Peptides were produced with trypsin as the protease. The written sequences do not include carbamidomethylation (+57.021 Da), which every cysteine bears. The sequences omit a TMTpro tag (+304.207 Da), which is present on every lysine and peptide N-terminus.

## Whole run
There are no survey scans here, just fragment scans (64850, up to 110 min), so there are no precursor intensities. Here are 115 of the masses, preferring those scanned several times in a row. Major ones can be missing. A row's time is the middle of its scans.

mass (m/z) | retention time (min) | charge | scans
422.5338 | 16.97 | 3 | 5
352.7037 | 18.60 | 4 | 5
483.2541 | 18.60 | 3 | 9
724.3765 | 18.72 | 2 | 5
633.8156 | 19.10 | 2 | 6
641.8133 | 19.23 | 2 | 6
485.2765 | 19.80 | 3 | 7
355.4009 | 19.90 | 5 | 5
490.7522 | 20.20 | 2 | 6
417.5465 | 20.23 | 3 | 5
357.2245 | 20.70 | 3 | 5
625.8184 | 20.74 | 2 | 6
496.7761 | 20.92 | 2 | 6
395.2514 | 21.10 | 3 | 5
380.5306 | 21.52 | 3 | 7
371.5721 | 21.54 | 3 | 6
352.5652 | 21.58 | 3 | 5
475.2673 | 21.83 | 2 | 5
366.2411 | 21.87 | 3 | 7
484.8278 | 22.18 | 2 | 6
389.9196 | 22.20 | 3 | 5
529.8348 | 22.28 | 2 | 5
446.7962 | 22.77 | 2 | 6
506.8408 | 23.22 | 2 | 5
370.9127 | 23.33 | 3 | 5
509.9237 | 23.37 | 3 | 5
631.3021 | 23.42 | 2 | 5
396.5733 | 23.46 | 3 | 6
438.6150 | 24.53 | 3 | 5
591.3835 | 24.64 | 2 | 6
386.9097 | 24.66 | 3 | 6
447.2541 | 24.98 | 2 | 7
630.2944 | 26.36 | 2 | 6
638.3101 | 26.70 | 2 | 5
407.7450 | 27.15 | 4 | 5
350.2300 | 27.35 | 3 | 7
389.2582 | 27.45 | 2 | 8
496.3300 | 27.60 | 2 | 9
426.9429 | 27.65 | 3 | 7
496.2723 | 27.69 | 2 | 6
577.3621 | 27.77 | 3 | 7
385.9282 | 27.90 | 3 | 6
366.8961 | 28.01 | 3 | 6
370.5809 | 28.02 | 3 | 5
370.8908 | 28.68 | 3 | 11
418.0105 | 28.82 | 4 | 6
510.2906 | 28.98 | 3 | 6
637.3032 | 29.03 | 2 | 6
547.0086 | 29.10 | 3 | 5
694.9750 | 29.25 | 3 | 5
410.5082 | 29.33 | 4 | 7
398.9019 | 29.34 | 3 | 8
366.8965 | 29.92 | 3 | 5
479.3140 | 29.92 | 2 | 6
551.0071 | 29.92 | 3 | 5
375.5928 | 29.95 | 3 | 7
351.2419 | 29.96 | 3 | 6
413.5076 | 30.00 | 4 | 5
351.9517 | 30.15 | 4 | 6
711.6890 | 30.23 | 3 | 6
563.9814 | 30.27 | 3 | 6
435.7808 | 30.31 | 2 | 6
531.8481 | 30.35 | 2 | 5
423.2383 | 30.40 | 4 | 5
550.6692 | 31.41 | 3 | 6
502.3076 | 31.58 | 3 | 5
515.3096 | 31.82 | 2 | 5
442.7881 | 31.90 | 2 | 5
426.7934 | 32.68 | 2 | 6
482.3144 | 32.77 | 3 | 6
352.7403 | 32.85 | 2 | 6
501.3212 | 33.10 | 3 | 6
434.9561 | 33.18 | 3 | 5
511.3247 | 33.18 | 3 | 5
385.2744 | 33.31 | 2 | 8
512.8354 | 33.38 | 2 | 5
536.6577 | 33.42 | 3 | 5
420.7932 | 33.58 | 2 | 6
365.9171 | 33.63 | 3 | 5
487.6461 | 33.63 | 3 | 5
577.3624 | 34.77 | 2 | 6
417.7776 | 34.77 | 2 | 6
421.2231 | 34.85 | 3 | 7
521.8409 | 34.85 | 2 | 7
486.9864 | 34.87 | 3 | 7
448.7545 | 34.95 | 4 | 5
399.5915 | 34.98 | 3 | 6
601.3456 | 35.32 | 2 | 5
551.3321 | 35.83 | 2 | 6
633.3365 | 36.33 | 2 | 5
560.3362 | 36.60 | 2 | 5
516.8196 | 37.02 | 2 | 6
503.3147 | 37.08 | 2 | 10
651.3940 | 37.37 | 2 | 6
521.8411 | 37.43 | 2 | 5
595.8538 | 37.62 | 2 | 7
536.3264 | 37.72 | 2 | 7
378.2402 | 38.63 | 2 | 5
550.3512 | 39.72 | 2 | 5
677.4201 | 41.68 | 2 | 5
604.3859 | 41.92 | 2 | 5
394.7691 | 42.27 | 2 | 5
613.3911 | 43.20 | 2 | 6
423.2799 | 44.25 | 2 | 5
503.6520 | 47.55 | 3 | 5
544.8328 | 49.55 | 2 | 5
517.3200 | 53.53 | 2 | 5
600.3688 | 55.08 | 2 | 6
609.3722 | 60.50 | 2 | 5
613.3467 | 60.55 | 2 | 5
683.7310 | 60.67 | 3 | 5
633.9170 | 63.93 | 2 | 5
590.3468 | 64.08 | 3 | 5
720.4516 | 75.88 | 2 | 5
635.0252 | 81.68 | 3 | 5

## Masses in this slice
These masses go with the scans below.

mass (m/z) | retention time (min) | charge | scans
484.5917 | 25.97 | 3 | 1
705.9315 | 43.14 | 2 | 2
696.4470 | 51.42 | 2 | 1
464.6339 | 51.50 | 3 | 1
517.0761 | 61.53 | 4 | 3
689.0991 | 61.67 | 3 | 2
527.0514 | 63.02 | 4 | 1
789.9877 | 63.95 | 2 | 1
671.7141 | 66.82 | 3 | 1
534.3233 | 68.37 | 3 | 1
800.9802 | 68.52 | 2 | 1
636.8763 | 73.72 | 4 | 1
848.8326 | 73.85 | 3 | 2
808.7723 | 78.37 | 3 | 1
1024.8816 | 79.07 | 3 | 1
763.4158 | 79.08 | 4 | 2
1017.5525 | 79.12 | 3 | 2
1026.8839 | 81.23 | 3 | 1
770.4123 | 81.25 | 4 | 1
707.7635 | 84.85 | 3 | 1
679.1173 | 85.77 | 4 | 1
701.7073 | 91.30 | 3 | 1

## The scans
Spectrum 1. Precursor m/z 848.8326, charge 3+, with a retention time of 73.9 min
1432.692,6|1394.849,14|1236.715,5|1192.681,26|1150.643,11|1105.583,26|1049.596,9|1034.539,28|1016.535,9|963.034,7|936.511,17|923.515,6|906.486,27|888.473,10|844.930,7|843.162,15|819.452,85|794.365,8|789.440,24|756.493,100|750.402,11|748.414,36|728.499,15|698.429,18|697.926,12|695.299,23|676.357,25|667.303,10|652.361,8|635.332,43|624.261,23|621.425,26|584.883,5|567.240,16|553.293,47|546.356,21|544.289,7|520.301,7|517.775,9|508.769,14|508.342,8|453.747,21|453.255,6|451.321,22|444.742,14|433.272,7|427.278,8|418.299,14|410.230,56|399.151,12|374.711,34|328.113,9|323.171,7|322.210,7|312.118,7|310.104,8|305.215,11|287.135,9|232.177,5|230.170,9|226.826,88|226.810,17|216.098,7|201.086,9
Suggested sequence: GANEIFLTPEKDGLK - 99%
Annotation:
1432.692,6 ?|1394.849,14 y7|1236.715,5 ?|1192.681,26 ?|1150.643,11 b8|1105.583,26 ?|1049.596,9 b7|1034.539,28 ?|1016.535,9 ?|963.034,7 ?|936.511,17 b6|923.515,6 ?|906.486,27 ?|888.473,10 ?|844.930,7 ?|843.162,15 parent-17^3|819.452,85 ?|794.365,8 ?|789.440,24 b5|756.493,100 ?|750.402,11 ?|748.414,36 ?|728.499,15 ?|698.429,18 y7^2 13C|697.926,12 y7^2|695.299,23 ?|676.357,25 b4|667.303,10 ?|652.361,8 ?|635.332,43 ?|624.261,23 ?|621.425,26 y3|584.883,5 y5^2|567.240,16 ?|553.293,47 ?|546.356,21 ?|544.289,7 ?|520.301,7 ?|517.775,9 ?|508.769,14 ?|508.342,8 ?|453.747,21 ?|453.255,6 ?|451.321,22 y1|444.742,14 ?|433.272,7 b2|427.278,8 ?|418.299,14 ?|410.230,56 ?|399.151,12 ?|374.711,34 ?|328.113,9 ?|323.171,7 ?|322.210,7 ?|312.118,7 ?|310.104,8 ?|305.215,11 intact tag|287.135,9 ?|232.177,5 ?|230.170,9 ?|226.826,88 ?|226.810,17 ?|216.098,7 ?|201.086,9 ?

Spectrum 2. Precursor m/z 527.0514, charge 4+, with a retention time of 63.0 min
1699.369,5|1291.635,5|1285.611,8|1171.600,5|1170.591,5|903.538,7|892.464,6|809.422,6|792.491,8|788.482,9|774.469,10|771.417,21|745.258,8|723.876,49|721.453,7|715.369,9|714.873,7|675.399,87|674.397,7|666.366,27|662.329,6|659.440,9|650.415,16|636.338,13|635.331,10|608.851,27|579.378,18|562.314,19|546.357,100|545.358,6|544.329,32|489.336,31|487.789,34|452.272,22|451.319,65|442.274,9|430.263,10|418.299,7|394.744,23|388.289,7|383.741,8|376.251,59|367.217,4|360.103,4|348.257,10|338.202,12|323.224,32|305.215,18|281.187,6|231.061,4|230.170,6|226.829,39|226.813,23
Suggested sequence: IEQLREESHDIK - 80%
Annotation:
1699.369,5 ?|1291.635,5 ?|1285.611,8 ?|1171.600,5 ?|1170.591,5 ?|903.538,7 ?|892.464,6 ?|809.422,6 ?|792.491,8 ?|788.482,9 b4|774.469,10 ?|771.417,21 y10-17^2|745.258,8 ?|723.876,49 ?|721.453,7 ?|715.369,9 ?|714.873,7 ?|675.399,87 b3|674.397,7 ?|666.366,27 ?|662.329,6 ?|659.440,9 ?|650.415,16 ?|636.338,13 ?|635.331,10 ?|608.851,27 ?|579.378,18 ?|562.314,19 ?|546.357,100 ?|545.358,6 ?|544.329,32 ?|489.336,31 ?|487.789,34 ?|452.272,22 ?|451.319,65 y1|442.274,9 ?|430.263,10 ?|418.299,7 b1|394.744,23 ?|388.289,7 ?|383.741,8 ?|376.251,59 ?|367.217,4 ?|360.103,4 ?|348.257,10 ?|338.202,12 ?|323.224,32 ?|305.215,18 intact tag|281.187,6 ?|231.061,4 ?|230.170,6 ?|226.829,39 ?|226.813,23 ?
Further peaks fit a co-eluting peptide: DAALIAAAQK (3+), giving b3 562.314, y2 579.378, y3 650.415, y4 721.453, y5 792.491

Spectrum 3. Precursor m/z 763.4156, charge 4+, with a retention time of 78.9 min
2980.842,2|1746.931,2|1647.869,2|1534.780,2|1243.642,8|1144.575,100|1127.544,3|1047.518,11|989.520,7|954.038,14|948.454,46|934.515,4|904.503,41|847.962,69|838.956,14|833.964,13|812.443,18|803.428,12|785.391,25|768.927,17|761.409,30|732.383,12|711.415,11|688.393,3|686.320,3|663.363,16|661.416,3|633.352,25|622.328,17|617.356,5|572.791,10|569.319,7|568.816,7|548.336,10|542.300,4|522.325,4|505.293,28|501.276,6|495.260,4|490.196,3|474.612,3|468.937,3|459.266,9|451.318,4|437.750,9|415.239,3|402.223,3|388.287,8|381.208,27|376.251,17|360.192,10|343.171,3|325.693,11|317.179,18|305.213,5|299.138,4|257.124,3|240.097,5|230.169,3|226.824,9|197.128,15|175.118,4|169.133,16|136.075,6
Suggested sequence: AEQQLDKDSAIVPVYYYVNAR - 99%
Annotation:
2980.842,2 ?|1746.931,2 ?|1647.869,2 ?|1534.780,2 ?|1243.642,8 y10|1144.575,100 y9|1127.544,3 y9-17|1047.518,11 y8|989.520,7 b6|954.038,14 b12^2|948.454,46 y7|934.515,4 ?|904.503,41 b11^2|847.962,69 b10^2|838.956,14 b10-18^2|833.964,13 ?|812.443,18 b9^2|803.428,12 ?|785.391,25 y6|768.927,17 b8^2|761.409,30 b4|732.383,12 ?|711.415,11 b7^2|688.393,3 ?|686.320,3 internal-PVYYY|663.363,16 internal-DKD|661.416,3 internal-LDK|633.352,25 b3|622.328,17 y5|617.356,5 ?|572.791,10 y9^2|569.319,7 ?|568.816,7 ?|548.336,10 internal-DK|542.300,4 ?|522.325,4 ?|505.293,28 b2|501.276,6 ?|495.260,4 ?|490.196,3 internal-YYY|474.612,3 ?|468.937,3 ?|459.266,9 y4|451.318,4 ?|437.750,9 ?|415.239,3 ?|402.223,3 ?|388.287,8 ?|381.208,27 ?|376.251,17 b1|360.192,10 internal-PVY|343.171,3 y3-17|325.693,11 ?|317.179,18 ?|305.213,5 intact tag|299.138,4 ?|257.124,3 internal-QQ|240.097,5 ?|230.169,3 ?|226.824,9 ?|197.128,15 internal-VP|175.118,4 y1|169.133,16 internal-VP-28|136.075,6 imm Y

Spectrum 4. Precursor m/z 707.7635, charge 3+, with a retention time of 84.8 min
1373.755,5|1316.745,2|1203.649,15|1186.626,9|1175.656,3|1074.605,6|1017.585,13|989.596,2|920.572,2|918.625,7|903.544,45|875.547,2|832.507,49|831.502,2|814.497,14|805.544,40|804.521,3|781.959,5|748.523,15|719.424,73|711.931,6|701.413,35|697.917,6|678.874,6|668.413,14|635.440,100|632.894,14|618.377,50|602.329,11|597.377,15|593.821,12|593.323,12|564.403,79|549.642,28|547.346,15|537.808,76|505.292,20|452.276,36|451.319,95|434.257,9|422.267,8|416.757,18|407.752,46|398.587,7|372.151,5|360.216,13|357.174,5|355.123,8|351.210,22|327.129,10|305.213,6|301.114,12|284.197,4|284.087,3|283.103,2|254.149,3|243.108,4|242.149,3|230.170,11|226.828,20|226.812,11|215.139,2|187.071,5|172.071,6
Suggested sequence: EAITLANGELGIALK - 99%
Annotation:
1373.755,5 b11|1316.745,2 b10|1203.649,15 b9|1186.626,9 b9-17|1175.656,3 a9|1074.605,6 b8|1017.585,13 b7|989.596,2 a7|920.572,2 ?|918.625,7 y6|903.544,45 b6|875.547,2 a6|832.507,49 b5|831.502,2 ?|814.497,14 b5-18|805.544,40 y5|804.521,3 ?|781.959,5 ?|748.523,15 y4|719.424,73 b4|711.931,6 ?|701.413,35 b4-18|697.917,6 ?|678.874,6 ?|668.413,14 ?|635.440,100 y3|632.894,14 ?|618.377,50 b3|602.329,11 ?|597.377,15 ?|593.821,12 ?|593.323,12 ?|564.403,79 y2|549.642,28 ?|547.346,15 ?|537.808,76 ?|505.292,20 b2|452.276,36 ?|451.319,95 y1|434.257,9 b1|422.267,8 ?|416.757,18 ?|407.752,46 ?|398.587,7 ?|372.151,5 internal-ANGE|360.216,13 ?|357.174,5 internal-GELG|355.123,8 ?|351.210,22 ?|327.129,10 ?|305.213,6 intact tag|301.114,12 internal-NGE|284.197,4 internal-LGI|284.087,3 ?|283.103,2 internal-NGE-18|254.149,3 ?|243.108,4 internal-ANG|242.149,3 internal-GIA|230.170,11 ?|226.828,20 ?|226.812,11 ?|215.139,2 internal-IT|187.071,5 internal-GE|172.071,6 internal-NG

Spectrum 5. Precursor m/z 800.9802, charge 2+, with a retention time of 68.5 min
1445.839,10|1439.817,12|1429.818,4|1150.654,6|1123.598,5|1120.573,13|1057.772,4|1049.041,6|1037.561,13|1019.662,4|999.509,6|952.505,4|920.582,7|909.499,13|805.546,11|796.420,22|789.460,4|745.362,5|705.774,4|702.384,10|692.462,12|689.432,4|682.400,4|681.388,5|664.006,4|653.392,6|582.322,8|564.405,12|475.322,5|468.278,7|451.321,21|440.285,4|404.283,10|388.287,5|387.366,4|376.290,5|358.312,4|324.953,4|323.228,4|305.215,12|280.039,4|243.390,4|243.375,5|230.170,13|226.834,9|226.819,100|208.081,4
Suggested sequence: YNVDIQIK - 99%
Annotation:
1445.839,10 ?|1439.817,12 ?|1429.818,4 ?|1150.654,6 b7|1123.598,5 ?|1120.573,13 ?|1057.772,4 ?|1049.041,6 ?|1037.561,13 b6|1019.662,4 ?|999.509,6 ?|952.505,4 ?|920.582,7 y5|909.499,13 b5|805.546,11 y4|796.420,22 b4|789.460,4 ?|745.362,5 ?|705.774,4 ?|702.384,10 ?|692.462,12 y3|689.432,4 ?|682.400,4 ?|681.388,5 b3|664.006,4 ?|653.392,6 a3|582.322,8 b2|564.405,12 y2|475.322,5 ?|468.278,7 b1|451.321,21 y1|440.285,4 a1|404.283,10 ?|388.287,5 ?|387.366,4 ?|376.290,5 ?|358.312,4 ?|324.953,4 ?|323.228,4 ?|305.215,12 intact tag|280.039,4 ?|243.390,4 ?|243.375,5 ?|230.170,13 ?|226.834,9 ?|226.819,100 ?|208.081,4 ?

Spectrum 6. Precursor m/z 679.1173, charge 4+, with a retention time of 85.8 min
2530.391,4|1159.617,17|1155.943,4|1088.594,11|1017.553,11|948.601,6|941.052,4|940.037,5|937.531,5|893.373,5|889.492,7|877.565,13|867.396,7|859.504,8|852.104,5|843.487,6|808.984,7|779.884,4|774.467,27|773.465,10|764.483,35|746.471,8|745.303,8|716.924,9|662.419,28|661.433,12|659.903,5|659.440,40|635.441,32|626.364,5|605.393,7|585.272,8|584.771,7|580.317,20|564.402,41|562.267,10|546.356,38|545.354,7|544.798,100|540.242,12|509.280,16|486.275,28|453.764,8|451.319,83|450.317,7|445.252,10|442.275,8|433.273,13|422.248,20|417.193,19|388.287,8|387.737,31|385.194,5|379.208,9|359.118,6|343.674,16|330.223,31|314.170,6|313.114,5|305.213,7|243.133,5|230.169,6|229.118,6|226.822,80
Suggested sequence: HEDM(+15.99)YTAINELINKLER - 90%
Annotation:
2530.391,4 ?|1159.617,17 ?|1155.943,4 ?|1088.594,11 ?|1017.553,11 ?|948.601,6 ?|941.052,4 ?|940.037,5 ?|937.531,5 ?|893.373,5 ?|889.492,7 ?|877.565,13 ?|867.396,7 ?|859.504,8 y12^2|852.104,5 ?|843.487,6 ?|808.984,7 y11^2|779.884,4 ?|774.467,27 ?|773.465,10 y10^2|764.483,35 ?|746.471,8 ?|745.303,8 ?|716.924,9 y9^2|662.419,28 ?|661.433,12 ?|659.903,5 y8^2|659.440,40 ?|635.441,32 ?|626.364,5 ?|605.393,7 ?|585.272,8 b7^2 13C|584.771,7 b7^2|580.317,20 ?|564.402,41 ?|562.267,10 ?|546.356,38 ?|545.354,7 ?|544.798,100 ?|540.242,12 b6-18^2|509.280,16 ?|486.275,28 ?|453.764,8 ?|451.319,83 ?|450.317,7 ?|445.252,10 ?|442.275,8 b1|433.273,13 ?|422.248,20 ?|417.193,19 b4^2|388.287,8 ?|387.737,31 ?|385.194,5 ?|379.208,9 ?|359.118,6 ?|343.674,16 b3^2|330.223,31 ?|314.170,6 ?|313.114,5 ?|305.213,7 intact tag|243.133,5 ?|230.169,6 ?|229.118,6 ?|226.822,80 ?

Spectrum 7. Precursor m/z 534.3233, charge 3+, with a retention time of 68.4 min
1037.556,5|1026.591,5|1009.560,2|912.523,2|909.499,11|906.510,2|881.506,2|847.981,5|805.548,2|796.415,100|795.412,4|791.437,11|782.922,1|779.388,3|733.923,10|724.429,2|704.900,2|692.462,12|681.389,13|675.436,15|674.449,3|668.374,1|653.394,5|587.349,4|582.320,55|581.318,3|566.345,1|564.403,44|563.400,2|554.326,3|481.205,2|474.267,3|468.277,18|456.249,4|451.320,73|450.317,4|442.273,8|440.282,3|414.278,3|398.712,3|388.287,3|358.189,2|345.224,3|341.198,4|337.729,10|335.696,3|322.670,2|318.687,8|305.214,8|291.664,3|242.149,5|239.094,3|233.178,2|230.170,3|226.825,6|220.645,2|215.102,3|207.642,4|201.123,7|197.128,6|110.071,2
The same neutral mass as scan 5, at another charge and at about the same time. The peaks in common include that scan's b3, b4, b5, b6, y1, y2, y3 and y4.
Suggested sequence: YNVDIQIK - 99%
Annotation:
1037.556,5 b6|1026.591,5 ?|1009.560,2 a6|912.523,2 ?|909.499,11 b5|906.510,2 ?|881.506,2 a5|847.981,5 ?|805.548,2 y4|796.415,100 b4|795.412,4 ?|791.437,11 ?|782.922,1 ?|779.388,3 b4-17|733.923,10 ?|724.429,2 ?|704.900,2 ?|692.462,12 y3|681.389,13 b3|675.436,15 y3-17|674.449,3 y3-18|668.374,1 ?|653.394,5 a3|587.349,4 ?|582.320,55 b2|581.318,3 ?|566.345,1 ?|564.403,44 y2|563.400,2 ?|554.326,3 a2|481.205,2 ?|474.267,3 ?|468.277,18 b1|456.249,4 ?|451.320,73 y1|450.317,4 ?|442.273,8 ?|440.282,3 a1|414.278,3 ?|398.712,3 ?|388.287,3 ?|358.189,2 ?|345.224,3 ?|341.198,4 ?|337.729,10 ?|335.696,3 ?|322.670,2 ?|318.687,8 ?|305.214,8 intact tag|291.664,3 ?|242.149,5 internal-IQ|239.094,3 ?|233.178,2 ?|230.170,3 ?|226.825,6 ?|220.645,2 ?|215.102,3 internal-VD|207.642,4 ?|201.123,7 ?|197.128,6 ?|110.071,2 ?
Further peaks fit a co-eluting peptide: HLDGNIRPQTILELGR (4+), giving y3 345.224, y4 474.267, y5 587.349, y9 1026.591

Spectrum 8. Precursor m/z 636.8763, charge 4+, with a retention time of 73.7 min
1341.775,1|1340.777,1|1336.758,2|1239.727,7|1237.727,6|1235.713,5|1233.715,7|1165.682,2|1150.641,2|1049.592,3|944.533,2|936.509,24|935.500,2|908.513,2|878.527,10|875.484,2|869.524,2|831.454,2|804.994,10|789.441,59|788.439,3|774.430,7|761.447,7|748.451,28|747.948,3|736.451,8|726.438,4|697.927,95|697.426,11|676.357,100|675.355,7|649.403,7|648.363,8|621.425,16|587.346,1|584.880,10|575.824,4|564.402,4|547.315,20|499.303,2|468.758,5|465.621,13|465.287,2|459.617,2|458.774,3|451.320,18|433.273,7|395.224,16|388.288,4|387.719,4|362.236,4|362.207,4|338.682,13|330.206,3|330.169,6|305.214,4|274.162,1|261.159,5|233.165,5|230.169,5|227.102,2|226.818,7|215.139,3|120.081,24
The same neutral mass as scan 1, in a different charge state and at about the same time. Shared peaks include scan 1's b5, b6, b7, b8, y1, y3, y5^2 and y7^2.
Suggested sequence: GANEIFLTPEKDGLK - 99%
Annotation:
1341.775,1 ?|1340.777,1 ?|1336.758,2 ?|1239.727,7 ?|1237.727,6 ?|1235.713,5 ?|1233.715,7 ?|1165.682,2 ?|1150.641,2 b8|1049.592,3 b7|944.533,2 internal-PEKDGL|936.509,24 b6|935.500,2 ?|908.513,2 a6|878.527,10 y10^2|875.484,2 ?|869.524,2 y10-18^2|831.454,2 internal-PEKDG|804.994,10 y9^2|789.441,59 b5|788.439,3 ?|774.430,7 internal-PEKD|761.447,7 a5|748.451,28 y8^2|747.948,3 ?|736.451,8 y4|726.438,4 ?|697.927,95 y7^2|697.426,11 ?|676.357,100 b4|675.355,7 ?|649.403,7 y6^2|648.363,8 a4|621.425,16 y3|587.346,1 ?|584.880,10 y5^2|575.824,4 ?|564.402,4 y2|547.315,20 b3|499.303,2 y8^3|468.758,5 ?|465.621,13 y7^3|465.287,2 ?|459.617,2 ?|458.774,3 ?|451.320,18 y1|433.273,7 b2|395.224,16 ?|388.288,4 ?|387.719,4 ?|362.236,4 b1|362.207,4 internal-FLT|338.682,13 ?|330.206,3 ?|330.169,6 ?|305.214,4 intact tag|274.162,1 ?|261.159,5 internal-IF|233.165,5 internal-IF-28|230.169,5 ?|227.102,2 internal-PE|226.818,7 ?|215.139,3 internal-LT|120.081,24 imm F

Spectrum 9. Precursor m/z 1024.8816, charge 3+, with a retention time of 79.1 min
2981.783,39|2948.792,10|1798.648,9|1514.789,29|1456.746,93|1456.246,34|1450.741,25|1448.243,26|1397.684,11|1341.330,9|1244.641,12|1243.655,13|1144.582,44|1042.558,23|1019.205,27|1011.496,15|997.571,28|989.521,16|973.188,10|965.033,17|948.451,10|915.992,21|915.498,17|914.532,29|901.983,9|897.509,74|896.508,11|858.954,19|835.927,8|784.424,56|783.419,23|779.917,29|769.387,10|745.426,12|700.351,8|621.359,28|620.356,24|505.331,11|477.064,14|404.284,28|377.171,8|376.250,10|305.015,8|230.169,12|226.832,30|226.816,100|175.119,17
Suggested sequence: AEQQLDKDSAIVPVYYYVNAR + a sodium ion in place of a proton (+21.982 Da) (site open) - 40%
Annotation:
2981.783,39 ?|2948.792,10 ?|1798.648,9 ?|1514.789,29 y13|1456.746,93 ?|1456.246,34 ?|1450.741,25 ?|1448.243,26 ?|1397.684,11 ?|1341.330,9 ?|1244.641,12 ?|1243.655,13 y10|1144.582,44 y9|1042.558,23 y15^2|1019.205,27 parent-17^3|1011.496,15 ?|997.571,28 ?|989.521,16 b6|973.188,10 ?|965.033,17 b12^2|948.451,10 y7|915.992,21 b11^2 13C|915.498,17 b11^2|914.532,29 ?|901.983,9 ?|897.509,74 ?|896.508,11 ?|858.954,19 b10^2|835.927,8 ?|784.424,56 ?|783.419,23 ?|779.917,29 b8^2|769.387,10 ?|745.426,12 ?|700.351,8 ?|621.359,28 ?|620.356,24 ?|505.331,11 ?|477.064,14 ?|404.284,28 ?|377.171,8 ?|376.250,10 b1|305.015,8 ?|230.169,12 ?|226.832,30 ?|226.816,100 ?|175.119,17 y1

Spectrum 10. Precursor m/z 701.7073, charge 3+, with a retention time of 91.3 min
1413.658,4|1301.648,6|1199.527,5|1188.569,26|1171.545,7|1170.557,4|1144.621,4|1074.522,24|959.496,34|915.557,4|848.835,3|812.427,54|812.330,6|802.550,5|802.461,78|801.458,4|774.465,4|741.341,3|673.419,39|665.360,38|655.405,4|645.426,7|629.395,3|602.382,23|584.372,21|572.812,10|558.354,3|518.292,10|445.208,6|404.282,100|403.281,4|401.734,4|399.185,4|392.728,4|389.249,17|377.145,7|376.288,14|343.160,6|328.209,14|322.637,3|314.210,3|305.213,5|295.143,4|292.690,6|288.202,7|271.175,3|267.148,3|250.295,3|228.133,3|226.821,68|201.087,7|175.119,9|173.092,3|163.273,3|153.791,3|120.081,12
Suggested sequence: VPTAELNDFFFETIR - 99%
Annotation:
1413.658,4 y11-17|1301.648,6 y10|1199.527,5 ?|1188.569,26 y9|1171.545,7 y9-17|1170.557,4 y9-18|1144.621,4 b8|1074.522,24 y8|959.496,34 y7|915.557,4 ?|848.835,3 ?|812.427,54 y6|812.330,6 ?|802.550,5 ?|802.461,78 b5|801.458,4 ?|774.465,4 a5|741.341,3 ?|673.419,39 b4|665.360,38 y5|655.405,4 b4-18|645.426,7 a4|629.395,3 ?|602.382,23 b3|584.372,21 b3-18|572.812,10 ?|558.354,3 ?|518.292,10 y4|445.208,6 ?|404.282,100 b1|403.281,4 ?|401.734,4 ?|399.185,4 internal-PTAE|392.728,4 ?|389.249,17 y3|377.145,7 internal-NDF|376.288,14 a1|343.160,6 internal-LND|328.209,14 ?|322.637,3 ?|314.210,3 ?|305.213,5 intact tag|295.143,4 internal-FF|292.690,6 ?|288.202,7 y2|271.175,3 y2-17|267.148,3 internal-FF-28|250.295,3 ?|228.133,3 internal-LN|226.821,68 ?|201.087,7 internal-AE|175.119,9 y1|173.092,3 internal-TA|163.273,3 ?|153.791,3 ?|120.081,12 imm F

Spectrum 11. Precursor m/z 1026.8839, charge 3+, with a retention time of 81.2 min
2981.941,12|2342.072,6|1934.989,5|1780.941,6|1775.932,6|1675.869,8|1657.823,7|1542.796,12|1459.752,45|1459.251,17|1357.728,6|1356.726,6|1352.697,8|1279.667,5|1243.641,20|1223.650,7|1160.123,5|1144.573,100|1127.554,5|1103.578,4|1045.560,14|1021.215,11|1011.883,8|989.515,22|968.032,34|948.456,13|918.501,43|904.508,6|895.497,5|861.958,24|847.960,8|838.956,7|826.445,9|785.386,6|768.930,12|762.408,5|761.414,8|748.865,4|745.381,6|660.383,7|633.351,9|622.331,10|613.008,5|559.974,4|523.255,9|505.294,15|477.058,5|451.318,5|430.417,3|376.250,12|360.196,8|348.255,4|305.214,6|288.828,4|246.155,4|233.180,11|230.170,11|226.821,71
Relative to scan 3, the neutral mass is about 28.00 Da heavier. Recurring here: scan 3's b4, b6, b8^2, y5, y6, y7, y9 and y10. Shifted by that mass, divided by the ion's charge: scan 3's b9^2 to 826.445, b10^2 to 861.958, b11^2 to 918.501, b12^2 to 968.032.
Suggested sequence: AEQQLDKDS(+27.99)AIVPVYYYVNAR - 90%
Annotation:
2981.941,12 ?|2342.072,6 ?|1934.989,5 ?|1780.941,6 ?|1775.932,6 ?|1675.869,8 ?|1657.823,7 y14|1542.796,12 y13|1459.752,45 ?|1459.251,17 ?|1357.728,6 y11 13C|1356.726,6 y11|1352.697,8 ?|1279.667,5 ?|1243.641,20 y10|1223.650,7 y18^2|1160.123,5 ?|1144.573,100 y9|1127.554,5 y9-17|1103.578,4 ?|1045.560,14 y15^2|1021.215,11 parent-17^3|1011.883,8 ?|989.515,22 b6|968.032,34 b12^2|948.456,13 y7|918.501,43 b11^2|904.508,6 ?|895.497,5 ?|861.958,24 b10^2|847.960,8 ?|838.956,7 ?|826.445,9 b9^2|785.386,6 y6|768.930,12 b8^2|762.408,5 ?|761.414,8 b4|748.865,4 ?|745.381,6 ?|660.383,7 ?|633.351,9 b3|622.331,10 y5|613.008,5 ?|559.974,4 ?|523.255,9 internal-PVYY|505.294,15 b2|477.058,5 ?|451.318,5 ?|430.417,3 ?|376.250,12 b1|360.196,8 y3|348.255,4 a1|305.214,6 intact tag|288.828,4 ?|246.155,4 y2|233.180,11 ?|230.170,11 ?|226.821,71 ?

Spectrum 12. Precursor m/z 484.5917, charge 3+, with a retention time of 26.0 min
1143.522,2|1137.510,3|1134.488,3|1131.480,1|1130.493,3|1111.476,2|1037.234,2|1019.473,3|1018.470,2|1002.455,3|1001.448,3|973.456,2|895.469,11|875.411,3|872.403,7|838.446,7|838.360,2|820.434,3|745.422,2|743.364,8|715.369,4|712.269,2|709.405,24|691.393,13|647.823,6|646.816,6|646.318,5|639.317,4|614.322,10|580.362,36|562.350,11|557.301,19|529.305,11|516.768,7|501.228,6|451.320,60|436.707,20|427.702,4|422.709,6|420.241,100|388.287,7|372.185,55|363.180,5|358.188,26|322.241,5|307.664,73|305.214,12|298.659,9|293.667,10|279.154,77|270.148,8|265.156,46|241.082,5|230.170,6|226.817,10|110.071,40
Suggested sequence: DHGEEEK - 99%
Annotation:
1143.522,2 ?|1137.510,3 ?|1134.488,3 ?|1131.480,1 ?|1130.493,3 ?|1111.476,2 ?|1037.234,2 ?|1019.473,3 ?|1018.470,2 ?|1002.455,3 b6 13C|1001.448,3 b6|973.456,2 a6|895.469,11 y5|875.411,3 ?|872.403,7 b5|838.446,7 y4|838.360,2 ?|820.434,3 y4-18|745.422,2 ?|743.364,8 b4|715.369,4 a4|712.269,2 ?|709.405,24 y3|691.393,13 y3-18|647.823,6 ?|646.816,6 ?|646.318,5 ?|639.317,4 ?|614.322,10 b3|580.362,36 y2|562.350,11 y2-18|557.301,19 b2|529.305,11 a2|516.768,7 y6^2|501.228,6 b6^2|451.320,60 y1|436.707,20 b5^2|427.702,4 b5-18^2|422.709,6 ?|420.241,100 b1|388.287,7 ?|372.185,55 b4^2|363.180,5 b4-18^2|358.188,26 ?|322.241,5 ?|307.664,73 b3^2|305.214,12 intact tag|298.659,9 b3-18^2|293.667,10 ?|279.154,77 b2^2|270.148,8 b2-18^2|265.156,46 ?|241.082,5 ?|230.170,6 ?|226.817,10 ?|110.071,40 imm H

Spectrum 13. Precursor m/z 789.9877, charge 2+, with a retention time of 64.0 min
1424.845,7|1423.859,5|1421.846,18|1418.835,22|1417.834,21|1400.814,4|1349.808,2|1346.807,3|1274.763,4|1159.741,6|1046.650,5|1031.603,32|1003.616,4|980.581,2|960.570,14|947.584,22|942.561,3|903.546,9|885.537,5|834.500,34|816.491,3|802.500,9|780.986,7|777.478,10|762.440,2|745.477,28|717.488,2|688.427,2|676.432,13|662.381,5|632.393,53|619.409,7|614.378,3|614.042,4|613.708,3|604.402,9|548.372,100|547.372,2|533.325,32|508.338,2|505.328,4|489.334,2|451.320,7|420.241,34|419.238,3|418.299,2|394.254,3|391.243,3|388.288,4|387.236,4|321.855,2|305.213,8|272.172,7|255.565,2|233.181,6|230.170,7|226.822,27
Suggested sequence: DLVIGTGAPK - 99%
Annotation:
1424.845,7 ?|1423.859,5 ?|1421.846,18 ?|1418.835,22 ?|1417.834,21 ?|1400.814,4 ?|1349.808,2 ?|1346.807,3 ?|1274.763,4 ?|1159.741,6 y9|1046.650,5 y8|1031.603,32 b8|1003.616,4 a8|980.581,2 ?|960.570,14 b7|947.584,22 y7|942.561,3 b7-18|903.546,9 b6|885.537,5 b6-18|834.500,34 y6|816.491,3 y6-18|802.500,9 b5|780.986,7 parent-18^2|777.478,10 y5|762.440,2 ?|745.477,28 b4|717.488,2 ?|688.427,2 ?|676.432,13 y4|662.381,5 ?|632.393,53 b3|619.409,7 y3|614.378,3 b3-18|614.042,4 ?|613.708,3 ?|604.402,9 a3|548.372,100 y2|547.372,2 ?|533.325,32 b2|508.338,2 ?|505.328,4 a2|489.334,2 ?|451.320,7 y1|420.241,34 b1|419.238,3 ?|418.299,2 ?|394.254,3 ?|391.243,3 ?|388.288,4 ?|387.236,4 ?|321.855,2 ?|305.213,8 intact tag|272.172,7 ?|255.565,2 ?|233.181,6 ?|230.170,7 ?|226.822,27 ?

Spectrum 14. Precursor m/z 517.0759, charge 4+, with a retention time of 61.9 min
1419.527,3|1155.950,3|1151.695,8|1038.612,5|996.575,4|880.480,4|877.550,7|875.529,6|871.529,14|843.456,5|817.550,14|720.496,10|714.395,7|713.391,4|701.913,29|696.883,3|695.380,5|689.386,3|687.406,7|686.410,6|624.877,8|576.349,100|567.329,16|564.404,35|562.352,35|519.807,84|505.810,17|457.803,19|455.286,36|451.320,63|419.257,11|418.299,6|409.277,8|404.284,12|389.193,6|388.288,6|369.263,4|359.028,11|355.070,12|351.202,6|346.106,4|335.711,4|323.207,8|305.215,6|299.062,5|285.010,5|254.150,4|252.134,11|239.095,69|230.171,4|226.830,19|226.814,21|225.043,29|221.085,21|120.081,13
Suggested sequence: KGDELPPGVIK - 99%
Annotation:
1419.527,3 ?|1155.950,3 ?|1151.695,8 b5|1038.612,5 b4|996.575,4 ?|880.480,4 ?|877.550,7 ?|875.529,6 ?|871.529,14 ?|843.456,5 ?|817.550,14 y5|720.496,10 y4|714.395,7 ?|713.391,4 ?|701.913,29 b8^2|696.883,3 ?|695.380,5 ?|689.386,3 ?|687.406,7 ?|686.410,6 ?|624.877,8 b6^2|576.349,100 b5^2|567.329,16 ?|564.404,35 y2|562.352,35 ?|519.807,84 b4^2|505.810,17 ?|457.803,19 y6^2|455.286,36 b3^2|451.320,63 y1|419.257,11 ?|418.299,6 ?|409.277,8 y5^2|404.284,12 ?|389.193,6 ?|388.288,6 ?|369.263,4 b1^2|359.028,11 ?|355.070,12 ?|351.202,6 internal-PPGV|346.106,4 ?|335.711,4 ?|323.207,8 ?|305.215,6 intact tag|299.062,5 ?|285.010,5 ?|254.150,4 internal-PGV|252.134,11 internal-PPG|239.095,69 ?|230.171,4 ?|226.830,19 ?|226.814,21 ?|225.043,29 ?|221.085,21 ?|120.081,13 ?

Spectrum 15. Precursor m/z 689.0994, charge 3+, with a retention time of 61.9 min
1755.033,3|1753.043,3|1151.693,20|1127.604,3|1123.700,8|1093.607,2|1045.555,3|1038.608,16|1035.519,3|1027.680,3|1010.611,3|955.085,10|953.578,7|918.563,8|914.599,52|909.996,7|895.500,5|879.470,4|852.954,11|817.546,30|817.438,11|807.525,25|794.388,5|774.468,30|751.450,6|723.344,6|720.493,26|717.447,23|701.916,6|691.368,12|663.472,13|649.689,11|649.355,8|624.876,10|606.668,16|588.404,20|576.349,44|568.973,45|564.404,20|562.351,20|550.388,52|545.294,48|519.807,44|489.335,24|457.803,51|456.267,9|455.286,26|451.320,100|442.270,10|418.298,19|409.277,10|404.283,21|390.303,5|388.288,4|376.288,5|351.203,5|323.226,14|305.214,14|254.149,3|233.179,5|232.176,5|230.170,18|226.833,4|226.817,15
Same neutral mass as scan 14, at another charge and at about the same time. Shared peaks include scan 14's b6^2, b8^2, y1, y2, y4, y5, y5^2 and y6^2.
Suggested sequence: KGDELPPGVIK - 99%
Annotation:
1755.033,3 ?|1753.043,3 ?|1151.693,20 b5|1127.604,3 ?|1123.700,8 a5|1093.607,2 ?|1045.555,3 ?|1038.608,16 b4|1035.519,3 ?|1027.680,3 y7|1010.611,3 a4|955.085,10 ?|953.578,7 ?|918.563,8 ?|914.599,52 y6|909.996,7 ?|895.500,5 ?|879.470,4 ?|852.954,11 ?|817.546,30 y5|817.438,11 ?|807.525,25 ?|794.388,5 ?|774.468,30 ?|751.450,6 b9^2|723.344,6 ?|720.493,26 y4|717.447,23 ?|701.916,6 b8^2|691.368,12 ?|663.472,13 y3|649.689,11 ?|649.355,8 ?|624.876,10 b6^2|606.668,16 ?|588.404,20 ?|576.349,44 b5^2|568.973,45 ?|564.404,20 y2|562.351,20 ?|550.388,52 ?|545.294,48 ?|519.807,44 b4^2|489.335,24 ?|457.803,51 y6^2|456.267,9 ?|455.286,26 b3^2|451.320,100 y1|442.270,10 ?|418.298,19 ?|409.277,10 y5^2|404.283,21 ?|390.303,5 ?|388.288,4 ?|376.288,5 ?|351.203,5 internal-PPGV|323.226,14 ?|305.214,14 intact tag|254.149,3 internal-PGV|233.179,5 ?|232.176,5 ?|230.170,18 ?|226.833,4 ?|226.817,15 ?

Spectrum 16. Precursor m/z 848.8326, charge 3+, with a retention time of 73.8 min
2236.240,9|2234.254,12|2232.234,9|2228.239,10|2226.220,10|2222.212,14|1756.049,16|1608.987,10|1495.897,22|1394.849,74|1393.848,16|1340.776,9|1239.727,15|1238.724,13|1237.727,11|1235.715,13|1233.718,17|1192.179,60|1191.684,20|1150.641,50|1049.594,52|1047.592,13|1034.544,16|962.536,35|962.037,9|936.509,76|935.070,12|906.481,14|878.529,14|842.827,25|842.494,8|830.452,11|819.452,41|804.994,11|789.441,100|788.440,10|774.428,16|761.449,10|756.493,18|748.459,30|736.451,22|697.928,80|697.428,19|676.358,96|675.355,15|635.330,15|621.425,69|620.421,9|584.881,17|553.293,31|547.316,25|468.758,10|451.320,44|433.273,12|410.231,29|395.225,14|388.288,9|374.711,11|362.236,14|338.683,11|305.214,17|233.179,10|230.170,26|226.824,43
Same precursor as scan 1 and at about the same time. Shared peaks include scan 1's b6, b7, b8, y1, y3, y5^2, y7 and y7^2.
Suggested sequence: GANEIFLTPEKDGLK - 99%
Annotation:
2236.240,9 ?|2234.254,12 ?|2232.234,9 ?|2228.239,10 ?|2226.220,10 ?|2222.212,14 ?|1756.049,16 y10|1608.987,10 y9|1495.897,22 y8|1394.849,74 y7|1393.848,16 ?|1340.776,9 ?|1239.727,15 ?|1238.724,13 ?|1237.727,11 ?|1235.715,13 ?|1233.718,17 ?|1192.179,60 ?|1191.684,20 ?|1150.641,50 b8|1049.594,52 b7|1047.592,13 b14^2|1034.544,16 ?|962.536,35 b12^2|962.037,9 ?|936.509,76 b6|935.070,12 y11^2|906.481,14 ?|878.529,14 y10^2|842.827,25 parent-18^3|842.494,8 ?|830.452,11 ?|819.452,41 ?|804.994,11 y9^2|789.441,100 b5|788.440,10 ?|774.428,16 internal-PEKD|761.449,10 a5|756.493,18 ?|748.459,30 y8^2|736.451,22 y4|697.928,80 y7^2|697.428,19 ?|676.358,96 b4|675.355,15 ?|635.330,15 ?|621.425,69 y3|620.421,9 ?|584.881,17 y5^2|553.293,31 ?|547.316,25 b3|468.758,10 ?|451.320,44 y1|433.273,12 b2|410.231,29 ?|395.225,14 ?|388.288,9 ?|374.711,11 ?|362.236,14 b1|338.683,11 ?|305.214,17 intact tag|233.179,10 ?|230.170,26 ?|226.824,43 ?

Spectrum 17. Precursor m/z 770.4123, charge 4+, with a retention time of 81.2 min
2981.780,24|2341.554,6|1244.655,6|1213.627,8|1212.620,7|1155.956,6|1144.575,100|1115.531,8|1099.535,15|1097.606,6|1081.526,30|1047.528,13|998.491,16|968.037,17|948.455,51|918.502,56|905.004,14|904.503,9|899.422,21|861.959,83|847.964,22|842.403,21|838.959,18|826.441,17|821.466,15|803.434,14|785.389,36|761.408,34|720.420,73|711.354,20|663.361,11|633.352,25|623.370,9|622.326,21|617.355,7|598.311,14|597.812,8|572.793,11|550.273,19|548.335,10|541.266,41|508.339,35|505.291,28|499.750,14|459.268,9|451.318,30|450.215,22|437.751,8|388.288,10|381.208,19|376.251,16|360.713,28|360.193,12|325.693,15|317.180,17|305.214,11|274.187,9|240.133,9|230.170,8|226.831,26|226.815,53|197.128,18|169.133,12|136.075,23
The same neutral mass as scan 11, in a different charge state and at about the same time. The peaks in common include that scan's b9^2, b10^2, b11^2, b12^2, y5, y6, y7 and y9.
Suggested sequence: AEQQLDKDS(+27.99)AIVPVYYYVNAR - 85%
Annotation:
2981.780,24 ?|2341.554,6 ?|1244.655,6 ?|1213.627,8 ?|1212.620,7 ?|1155.956,6 ?|1144.575,100 y9|1115.531,8 ?|1099.535,15 ?|1097.606,6 ?|1081.526,30 ?|1047.528,13 y8|998.491,16 ?|968.037,17 b12^2|948.455,51 y7|918.502,56 b11^2|905.004,14 ?|904.503,9 ?|899.422,21 ?|861.959,83 b10^2|847.964,22 ?|842.403,21 ?|838.959,18 ?|826.441,17 b9^2|821.466,15 ?|803.434,14 ?|785.389,36 y6|761.408,34 b4|720.420,73 ?|711.354,20 ?|663.361,11 internal-DKD|633.352,25 b3|623.370,9 ?|622.326,21 y5|617.355,7 ?|598.311,14 ?|597.812,8 ?|572.793,11 y9^2|550.273,19 ?|548.335,10 internal-DK|541.266,41 ?|508.339,35 ?|505.291,28 b2|499.750,14 ?|459.268,9 y4|451.318,30 ?|450.215,22 ?|437.751,8 ?|388.288,10 ?|381.208,19 ?|376.251,16 b1|360.713,28 ?|360.193,12 internal-PVY|325.693,15 ?|317.180,17 ?|305.214,11 intact tag|274.187,9 ?|240.133,9 ?|230.170,8 ?|226.831,26 ?|226.815,53 ?|197.128,18 internal-VP|169.133,12 internal-VP-28|136.075,23 imm Y

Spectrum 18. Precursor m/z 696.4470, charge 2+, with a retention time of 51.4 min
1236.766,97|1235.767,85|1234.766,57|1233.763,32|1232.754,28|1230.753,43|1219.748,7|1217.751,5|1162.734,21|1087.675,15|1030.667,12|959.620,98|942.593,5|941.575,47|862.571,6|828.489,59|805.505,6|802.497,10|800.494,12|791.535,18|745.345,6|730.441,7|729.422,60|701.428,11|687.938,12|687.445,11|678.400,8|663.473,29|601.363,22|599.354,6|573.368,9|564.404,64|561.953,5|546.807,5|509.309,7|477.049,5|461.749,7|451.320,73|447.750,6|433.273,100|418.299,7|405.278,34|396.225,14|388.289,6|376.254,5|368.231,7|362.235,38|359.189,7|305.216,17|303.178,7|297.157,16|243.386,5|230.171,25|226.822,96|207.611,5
Suggested sequence: GAPAQVIK - 99%
Annotation:
1236.766,97 ?|1235.767,85 ?|1234.766,57 ?|1233.763,32 ?|1232.754,28 ?|1230.753,43 ?|1219.748,7 ?|1217.751,5 ?|1162.734,21 ?|1087.675,15 ?|1030.667,12 y7|959.620,98 y6|942.593,5 y6-17|941.575,47 b7|862.571,6 y5|828.489,59 b6|805.505,6 ?|802.497,10 ?|800.494,12 a6|791.535,18 y4|745.345,6 ?|730.441,7 ?|729.422,60 b5|701.428,11 a5|687.938,12 parent-17^2|687.445,11 parent-18^2|678.400,8 ?|663.473,29 y3|601.363,22 b4|599.354,6 ?|573.368,9 a4|564.404,64 y2|561.953,5 ?|546.807,5 ?|509.309,7 internal-PAQVI|477.049,5 ?|461.749,7 ?|451.320,73 y1|447.750,6 ?|433.273,100 b2|418.299,7 ?|405.278,34 a2|396.225,14 internal-PAQV|388.289,6 ?|376.254,5 ?|368.231,7 ?|362.235,38 b1|359.189,7 ?|305.216,17 intact tag|303.178,7 ?|297.157,16 internal-PAQ|243.386,5 ?|230.171,25 ?|226.822,96 ?|207.611,5 ?

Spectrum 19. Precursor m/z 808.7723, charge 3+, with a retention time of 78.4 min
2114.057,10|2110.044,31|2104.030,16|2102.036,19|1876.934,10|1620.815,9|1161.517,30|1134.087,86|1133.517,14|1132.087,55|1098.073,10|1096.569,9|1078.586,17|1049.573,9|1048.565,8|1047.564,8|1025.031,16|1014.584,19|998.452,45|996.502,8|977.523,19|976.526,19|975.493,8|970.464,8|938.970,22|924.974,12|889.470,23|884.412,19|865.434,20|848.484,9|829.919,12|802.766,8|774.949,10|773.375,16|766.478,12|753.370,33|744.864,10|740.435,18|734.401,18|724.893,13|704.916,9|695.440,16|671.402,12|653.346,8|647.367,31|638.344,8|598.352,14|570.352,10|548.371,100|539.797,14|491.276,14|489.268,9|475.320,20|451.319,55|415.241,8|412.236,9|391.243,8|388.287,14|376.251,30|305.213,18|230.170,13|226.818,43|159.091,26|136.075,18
Suggested sequence: unidentified

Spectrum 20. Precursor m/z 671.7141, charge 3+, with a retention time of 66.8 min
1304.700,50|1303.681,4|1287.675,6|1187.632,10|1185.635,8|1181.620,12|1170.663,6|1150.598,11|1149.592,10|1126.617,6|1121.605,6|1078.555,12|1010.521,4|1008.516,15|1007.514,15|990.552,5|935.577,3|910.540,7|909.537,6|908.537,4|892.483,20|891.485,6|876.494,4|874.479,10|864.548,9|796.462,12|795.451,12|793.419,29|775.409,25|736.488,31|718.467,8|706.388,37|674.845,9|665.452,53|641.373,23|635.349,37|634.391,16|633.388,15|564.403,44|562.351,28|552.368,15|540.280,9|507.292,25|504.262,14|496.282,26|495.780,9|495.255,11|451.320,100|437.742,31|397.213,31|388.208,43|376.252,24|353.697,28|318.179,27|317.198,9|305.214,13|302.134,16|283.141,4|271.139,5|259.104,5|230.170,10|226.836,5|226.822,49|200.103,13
Suggested sequence: AMQASVDAAQATLK - 99%
Annotation:
1304.700,50 ?|1303.681,4 ?|1287.675,6 ?|1187.632,10 ?|1185.635,8 ?|1181.620,12 ?|1170.663,6 ?|1150.598,11 b9 13C|1149.592,10 b9|1126.617,6 ?|1121.605,6 ?|1078.555,12 b8|1010.521,4 ?|1008.516,15 b7 13C|1007.514,15 b7|990.552,5 ?|935.577,3 y6|910.540,7 ?|909.537,6 ?|908.537,4 ?|892.483,20 b6|891.485,6 ?|876.494,4 ?|874.479,10 b6-18|864.548,9 y5|796.462,12 ?|795.451,12 ?|793.419,29 b5|775.409,25 b5-18|736.488,31 y4|718.467,8 ?|706.388,37 b4|674.845,9 ?|665.452,53 y3|641.373,23 ?|635.349,37 b3|634.391,16 ?|633.388,15 ?|564.403,44 y2|562.351,28 ?|552.368,15 ?|540.280,9 ?|507.292,25 b2|504.262,14 ?|496.282,26 ?|495.780,9 ?|495.255,11 ?|451.320,100 y1|437.742,31 ?|397.213,31 ?|388.208,43 ?|376.252,24 b1|353.697,28 ?|318.179,27 ?|317.198,9 ?|305.214,13 intact tag|302.134,16 internal-SVD|283.141,4 ?|271.139,5 internal-AAQ|259.104,5 ?|230.170,10 ?|226.836,5 ?|226.822,49 ?|200.103,13 internal-QA
Further peaks fit a co-eluting peptide: ASVSQNVILNETK (3+), giving y2 552.368, b3 562.351, y4 795.451, b6 891.485, y5 908.537, b7 990.552

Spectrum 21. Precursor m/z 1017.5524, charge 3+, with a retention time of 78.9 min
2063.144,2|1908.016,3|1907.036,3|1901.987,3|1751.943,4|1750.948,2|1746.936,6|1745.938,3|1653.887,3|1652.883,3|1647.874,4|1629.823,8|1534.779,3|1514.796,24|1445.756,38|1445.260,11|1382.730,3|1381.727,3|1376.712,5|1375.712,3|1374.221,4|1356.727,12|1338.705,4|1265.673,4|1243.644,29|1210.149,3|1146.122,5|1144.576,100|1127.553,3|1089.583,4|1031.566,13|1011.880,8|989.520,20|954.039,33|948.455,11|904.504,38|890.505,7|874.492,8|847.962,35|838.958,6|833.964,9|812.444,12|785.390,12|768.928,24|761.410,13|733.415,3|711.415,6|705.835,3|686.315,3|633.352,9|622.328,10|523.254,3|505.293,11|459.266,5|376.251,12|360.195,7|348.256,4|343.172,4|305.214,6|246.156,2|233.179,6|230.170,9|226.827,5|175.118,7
Same neutral mass as scan 3, at another charge and at about the same time. Recurring here: that scan's b12^2, y1, y4, y5, y6, y7, y9 and y10.
Suggested sequence: AEQQLDKDSAIVPVYYYVNAR - 99%
Annotation:
2063.144,2 ?|1908.016,3 ?|1907.036,3 ?|1901.987,3 ?|1751.943,4 ?|1750.948,2 ?|1746.936,6 ?|1745.938,3 ?|1653.887,3 ?|1652.883,3 ?|1647.874,4 ?|1629.823,8 y14|1534.779,3 ?|1514.796,24 y13|1445.756,38 ?|1445.260,11 ?|1382.730,3 ?|1381.727,3 ?|1376.712,5 ?|1375.712,3 ?|1374.221,4 ?|1356.727,12 y11|1338.705,4 ?|1265.673,4 ?|1243.644,29 y10|1210.149,3 ?|1146.122,5 ?|1144.576,100 y9|1127.553,3 y9-17|1089.583,4 ?|1031.566,13 y15^2|1011.880,8 parent-17^3|989.520,20 b6|954.039,33 b12^2|948.455,11 y7|904.504,38 b11^2|890.505,7 ?|874.492,8 b5|847.962,35 b10^2|838.958,6 b10-18^2|833.964,9 ?|812.444,12 b9^2|785.390,12 y6|768.928,24 b8^2|761.410,13 b4|733.415,3 a4|711.415,6 b7^2|705.835,3 ?|686.315,3 internal-PVYYY|633.352,9 b3|622.328,10 y5|523.254,3 internal-PVYY|505.293,11 b2|459.266,5 y4|376.251,12 b1|360.195,7 y3|348.256,4 a1|343.172,4 y3-17|305.214,6 intact tag|246.156,2 y2|233.179,6 ?|230.170,9 ?|226.827,5 ?|175.118,7 y1

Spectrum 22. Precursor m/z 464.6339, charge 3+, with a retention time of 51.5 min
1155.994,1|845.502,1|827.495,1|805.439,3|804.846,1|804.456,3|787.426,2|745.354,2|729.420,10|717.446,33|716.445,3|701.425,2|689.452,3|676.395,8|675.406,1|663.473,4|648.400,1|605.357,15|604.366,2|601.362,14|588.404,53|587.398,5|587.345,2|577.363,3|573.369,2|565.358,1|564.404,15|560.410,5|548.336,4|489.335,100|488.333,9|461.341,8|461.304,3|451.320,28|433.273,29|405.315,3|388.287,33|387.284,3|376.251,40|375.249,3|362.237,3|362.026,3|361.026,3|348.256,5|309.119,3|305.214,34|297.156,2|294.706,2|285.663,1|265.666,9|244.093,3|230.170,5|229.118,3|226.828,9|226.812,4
Same neutral mass as scan 18, in a different charge state and at about the same time. The peaks in common include that scan's b1, b2, b4, b5, y1, y2 and y3.
Suggested sequence: GAPAQVIK - 99%
Annotation:
1155.994,1 ?|845.502,1 ?|827.495,1 ?|805.439,3 ?|804.846,1 ?|804.456,3 ?|787.426,2 ?|745.354,2 ?|729.420,10 b5|717.446,33 ?|716.445,3 ?|701.425,2 a5|689.452,3 ?|676.395,8 ?|675.406,1 ?|663.473,4 y3|648.400,1 ?|605.357,15 ?|604.366,2 ?|601.362,14 b4|588.404,53 ?|587.398,5 ?|587.345,2 ?|577.363,3 ?|573.369,2 a4|565.358,1 ?|564.404,15 y2|560.410,5 ?|548.336,4 ?|489.335,100 ?|488.333,9 ?|461.341,8 ?|461.304,3 ?|451.320,28 y1|433.273,29 b2|405.315,3 ?|388.287,33 ?|387.284,3 ?|376.251,40 ?|375.249,3 ?|362.237,3 b1|362.026,3 ?|361.026,3 ?|348.256,5 ?|309.119,3 ?|305.214,34 intact tag|297.156,2 ?|294.706,2 ?|285.663,1 ?|265.666,9 ?|244.093,3 ?|230.170,5 ?|229.118,3 ?|226.828,9 ?|226.812,4 ?

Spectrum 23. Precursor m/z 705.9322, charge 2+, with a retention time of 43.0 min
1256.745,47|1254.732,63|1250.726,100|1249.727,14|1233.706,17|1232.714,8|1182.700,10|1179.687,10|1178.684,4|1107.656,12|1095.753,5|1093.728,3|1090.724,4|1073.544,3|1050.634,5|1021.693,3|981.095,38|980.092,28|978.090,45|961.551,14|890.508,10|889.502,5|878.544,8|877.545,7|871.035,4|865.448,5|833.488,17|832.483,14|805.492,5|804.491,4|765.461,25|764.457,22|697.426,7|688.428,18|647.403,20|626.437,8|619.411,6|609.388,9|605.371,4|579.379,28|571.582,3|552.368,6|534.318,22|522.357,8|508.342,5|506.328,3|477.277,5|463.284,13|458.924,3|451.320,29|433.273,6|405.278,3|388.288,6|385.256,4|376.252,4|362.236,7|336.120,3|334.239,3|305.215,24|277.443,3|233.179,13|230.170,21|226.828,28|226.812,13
Suggested sequence: GTALGQGAK - 99%
Annotation:
1256.745,47 ?|1254.732,63 ?|1250.726,100 ?|1249.727,14 ?|1233.706,17 ?|1232.714,8 ?|1182.700,10 ?|1179.687,10 ?|1178.684,4 ?|1107.656,12 ?|1095.753,5 ?|1093.728,3 ?|1090.724,4 ?|1073.544,3 ?|1050.634,5 ?|1021.693,3 ?|981.095,38 ?|980.092,28 ?|978.090,45 ?|961.551,14 ?|890.508,10 ?|889.502,5 b7|878.544,8 ?|877.545,7 y6|871.035,4 ?|865.448,5 ?|833.488,17 ?|832.483,14 b6|805.492,5 ?|804.491,4 a6|765.461,25 ?|764.457,22 y5|697.426,7 ?|688.428,18 ?|647.403,20 b4|626.437,8 ?|619.411,6 a4|609.388,9 ?|605.371,4 ?|579.379,28 y3|571.582,3 ?|552.368,6 ?|534.318,22 b3|522.357,8 y2|508.342,5 ?|506.328,3 a3|477.277,5 ?|463.284,13 b2|458.924,3 ?|451.320,29 y1|433.273,6 ?|405.278,3 ?|388.288,6 ?|385.256,4 ?|376.252,4 ?|362.236,7 b1|336.120,3 ?|334.239,3 a1|305.215,24 intact tag|277.443,3 ?|233.179,13 ?|230.170,21 ?|226.828,28 ?|226.812,13 ?

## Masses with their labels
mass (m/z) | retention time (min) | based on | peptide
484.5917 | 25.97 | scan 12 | DHGEEEK
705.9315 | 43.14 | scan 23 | GTALGQGAK
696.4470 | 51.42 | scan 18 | GAPAQVIK
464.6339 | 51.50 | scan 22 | GAPAQVIK
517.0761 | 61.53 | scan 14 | KGDELPPGVIK
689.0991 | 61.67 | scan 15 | KGDELPPGVIK
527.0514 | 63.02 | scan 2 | IEQLREESHDIK (uncertain)
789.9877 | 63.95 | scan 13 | DLVIGTGAPK
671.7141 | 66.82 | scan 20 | AMQASVDAAQATLK
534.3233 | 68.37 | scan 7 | YNVDIQIK
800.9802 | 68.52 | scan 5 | YNVDIQIK
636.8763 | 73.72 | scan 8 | GANEIFLTPEKDGLK
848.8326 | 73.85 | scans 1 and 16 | GANEIFLTPEKDGLK
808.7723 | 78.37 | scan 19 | unassigned
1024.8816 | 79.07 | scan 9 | AEQQLDKDSAIVPVYYYVNAR + a sodium ion in place of a proton (+21.982 Da) (site open) (only a guess)
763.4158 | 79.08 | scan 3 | AEQQLDKDSAIVPVYYYVNAR
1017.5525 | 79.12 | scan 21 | AEQQLDKDSAIVPVYYYVNAR
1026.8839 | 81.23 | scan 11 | AEQQLDKDS(+27.99)AIVPVYYYVNAR
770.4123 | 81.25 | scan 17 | AEQQLDKDS(+27.99)AIVPVYYYVNAR
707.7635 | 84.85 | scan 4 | EAITLANGELGIALK
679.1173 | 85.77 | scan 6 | HEDM(+15.99)YTAINELINKLER
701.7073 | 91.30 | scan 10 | VPTAELNDFFFETIR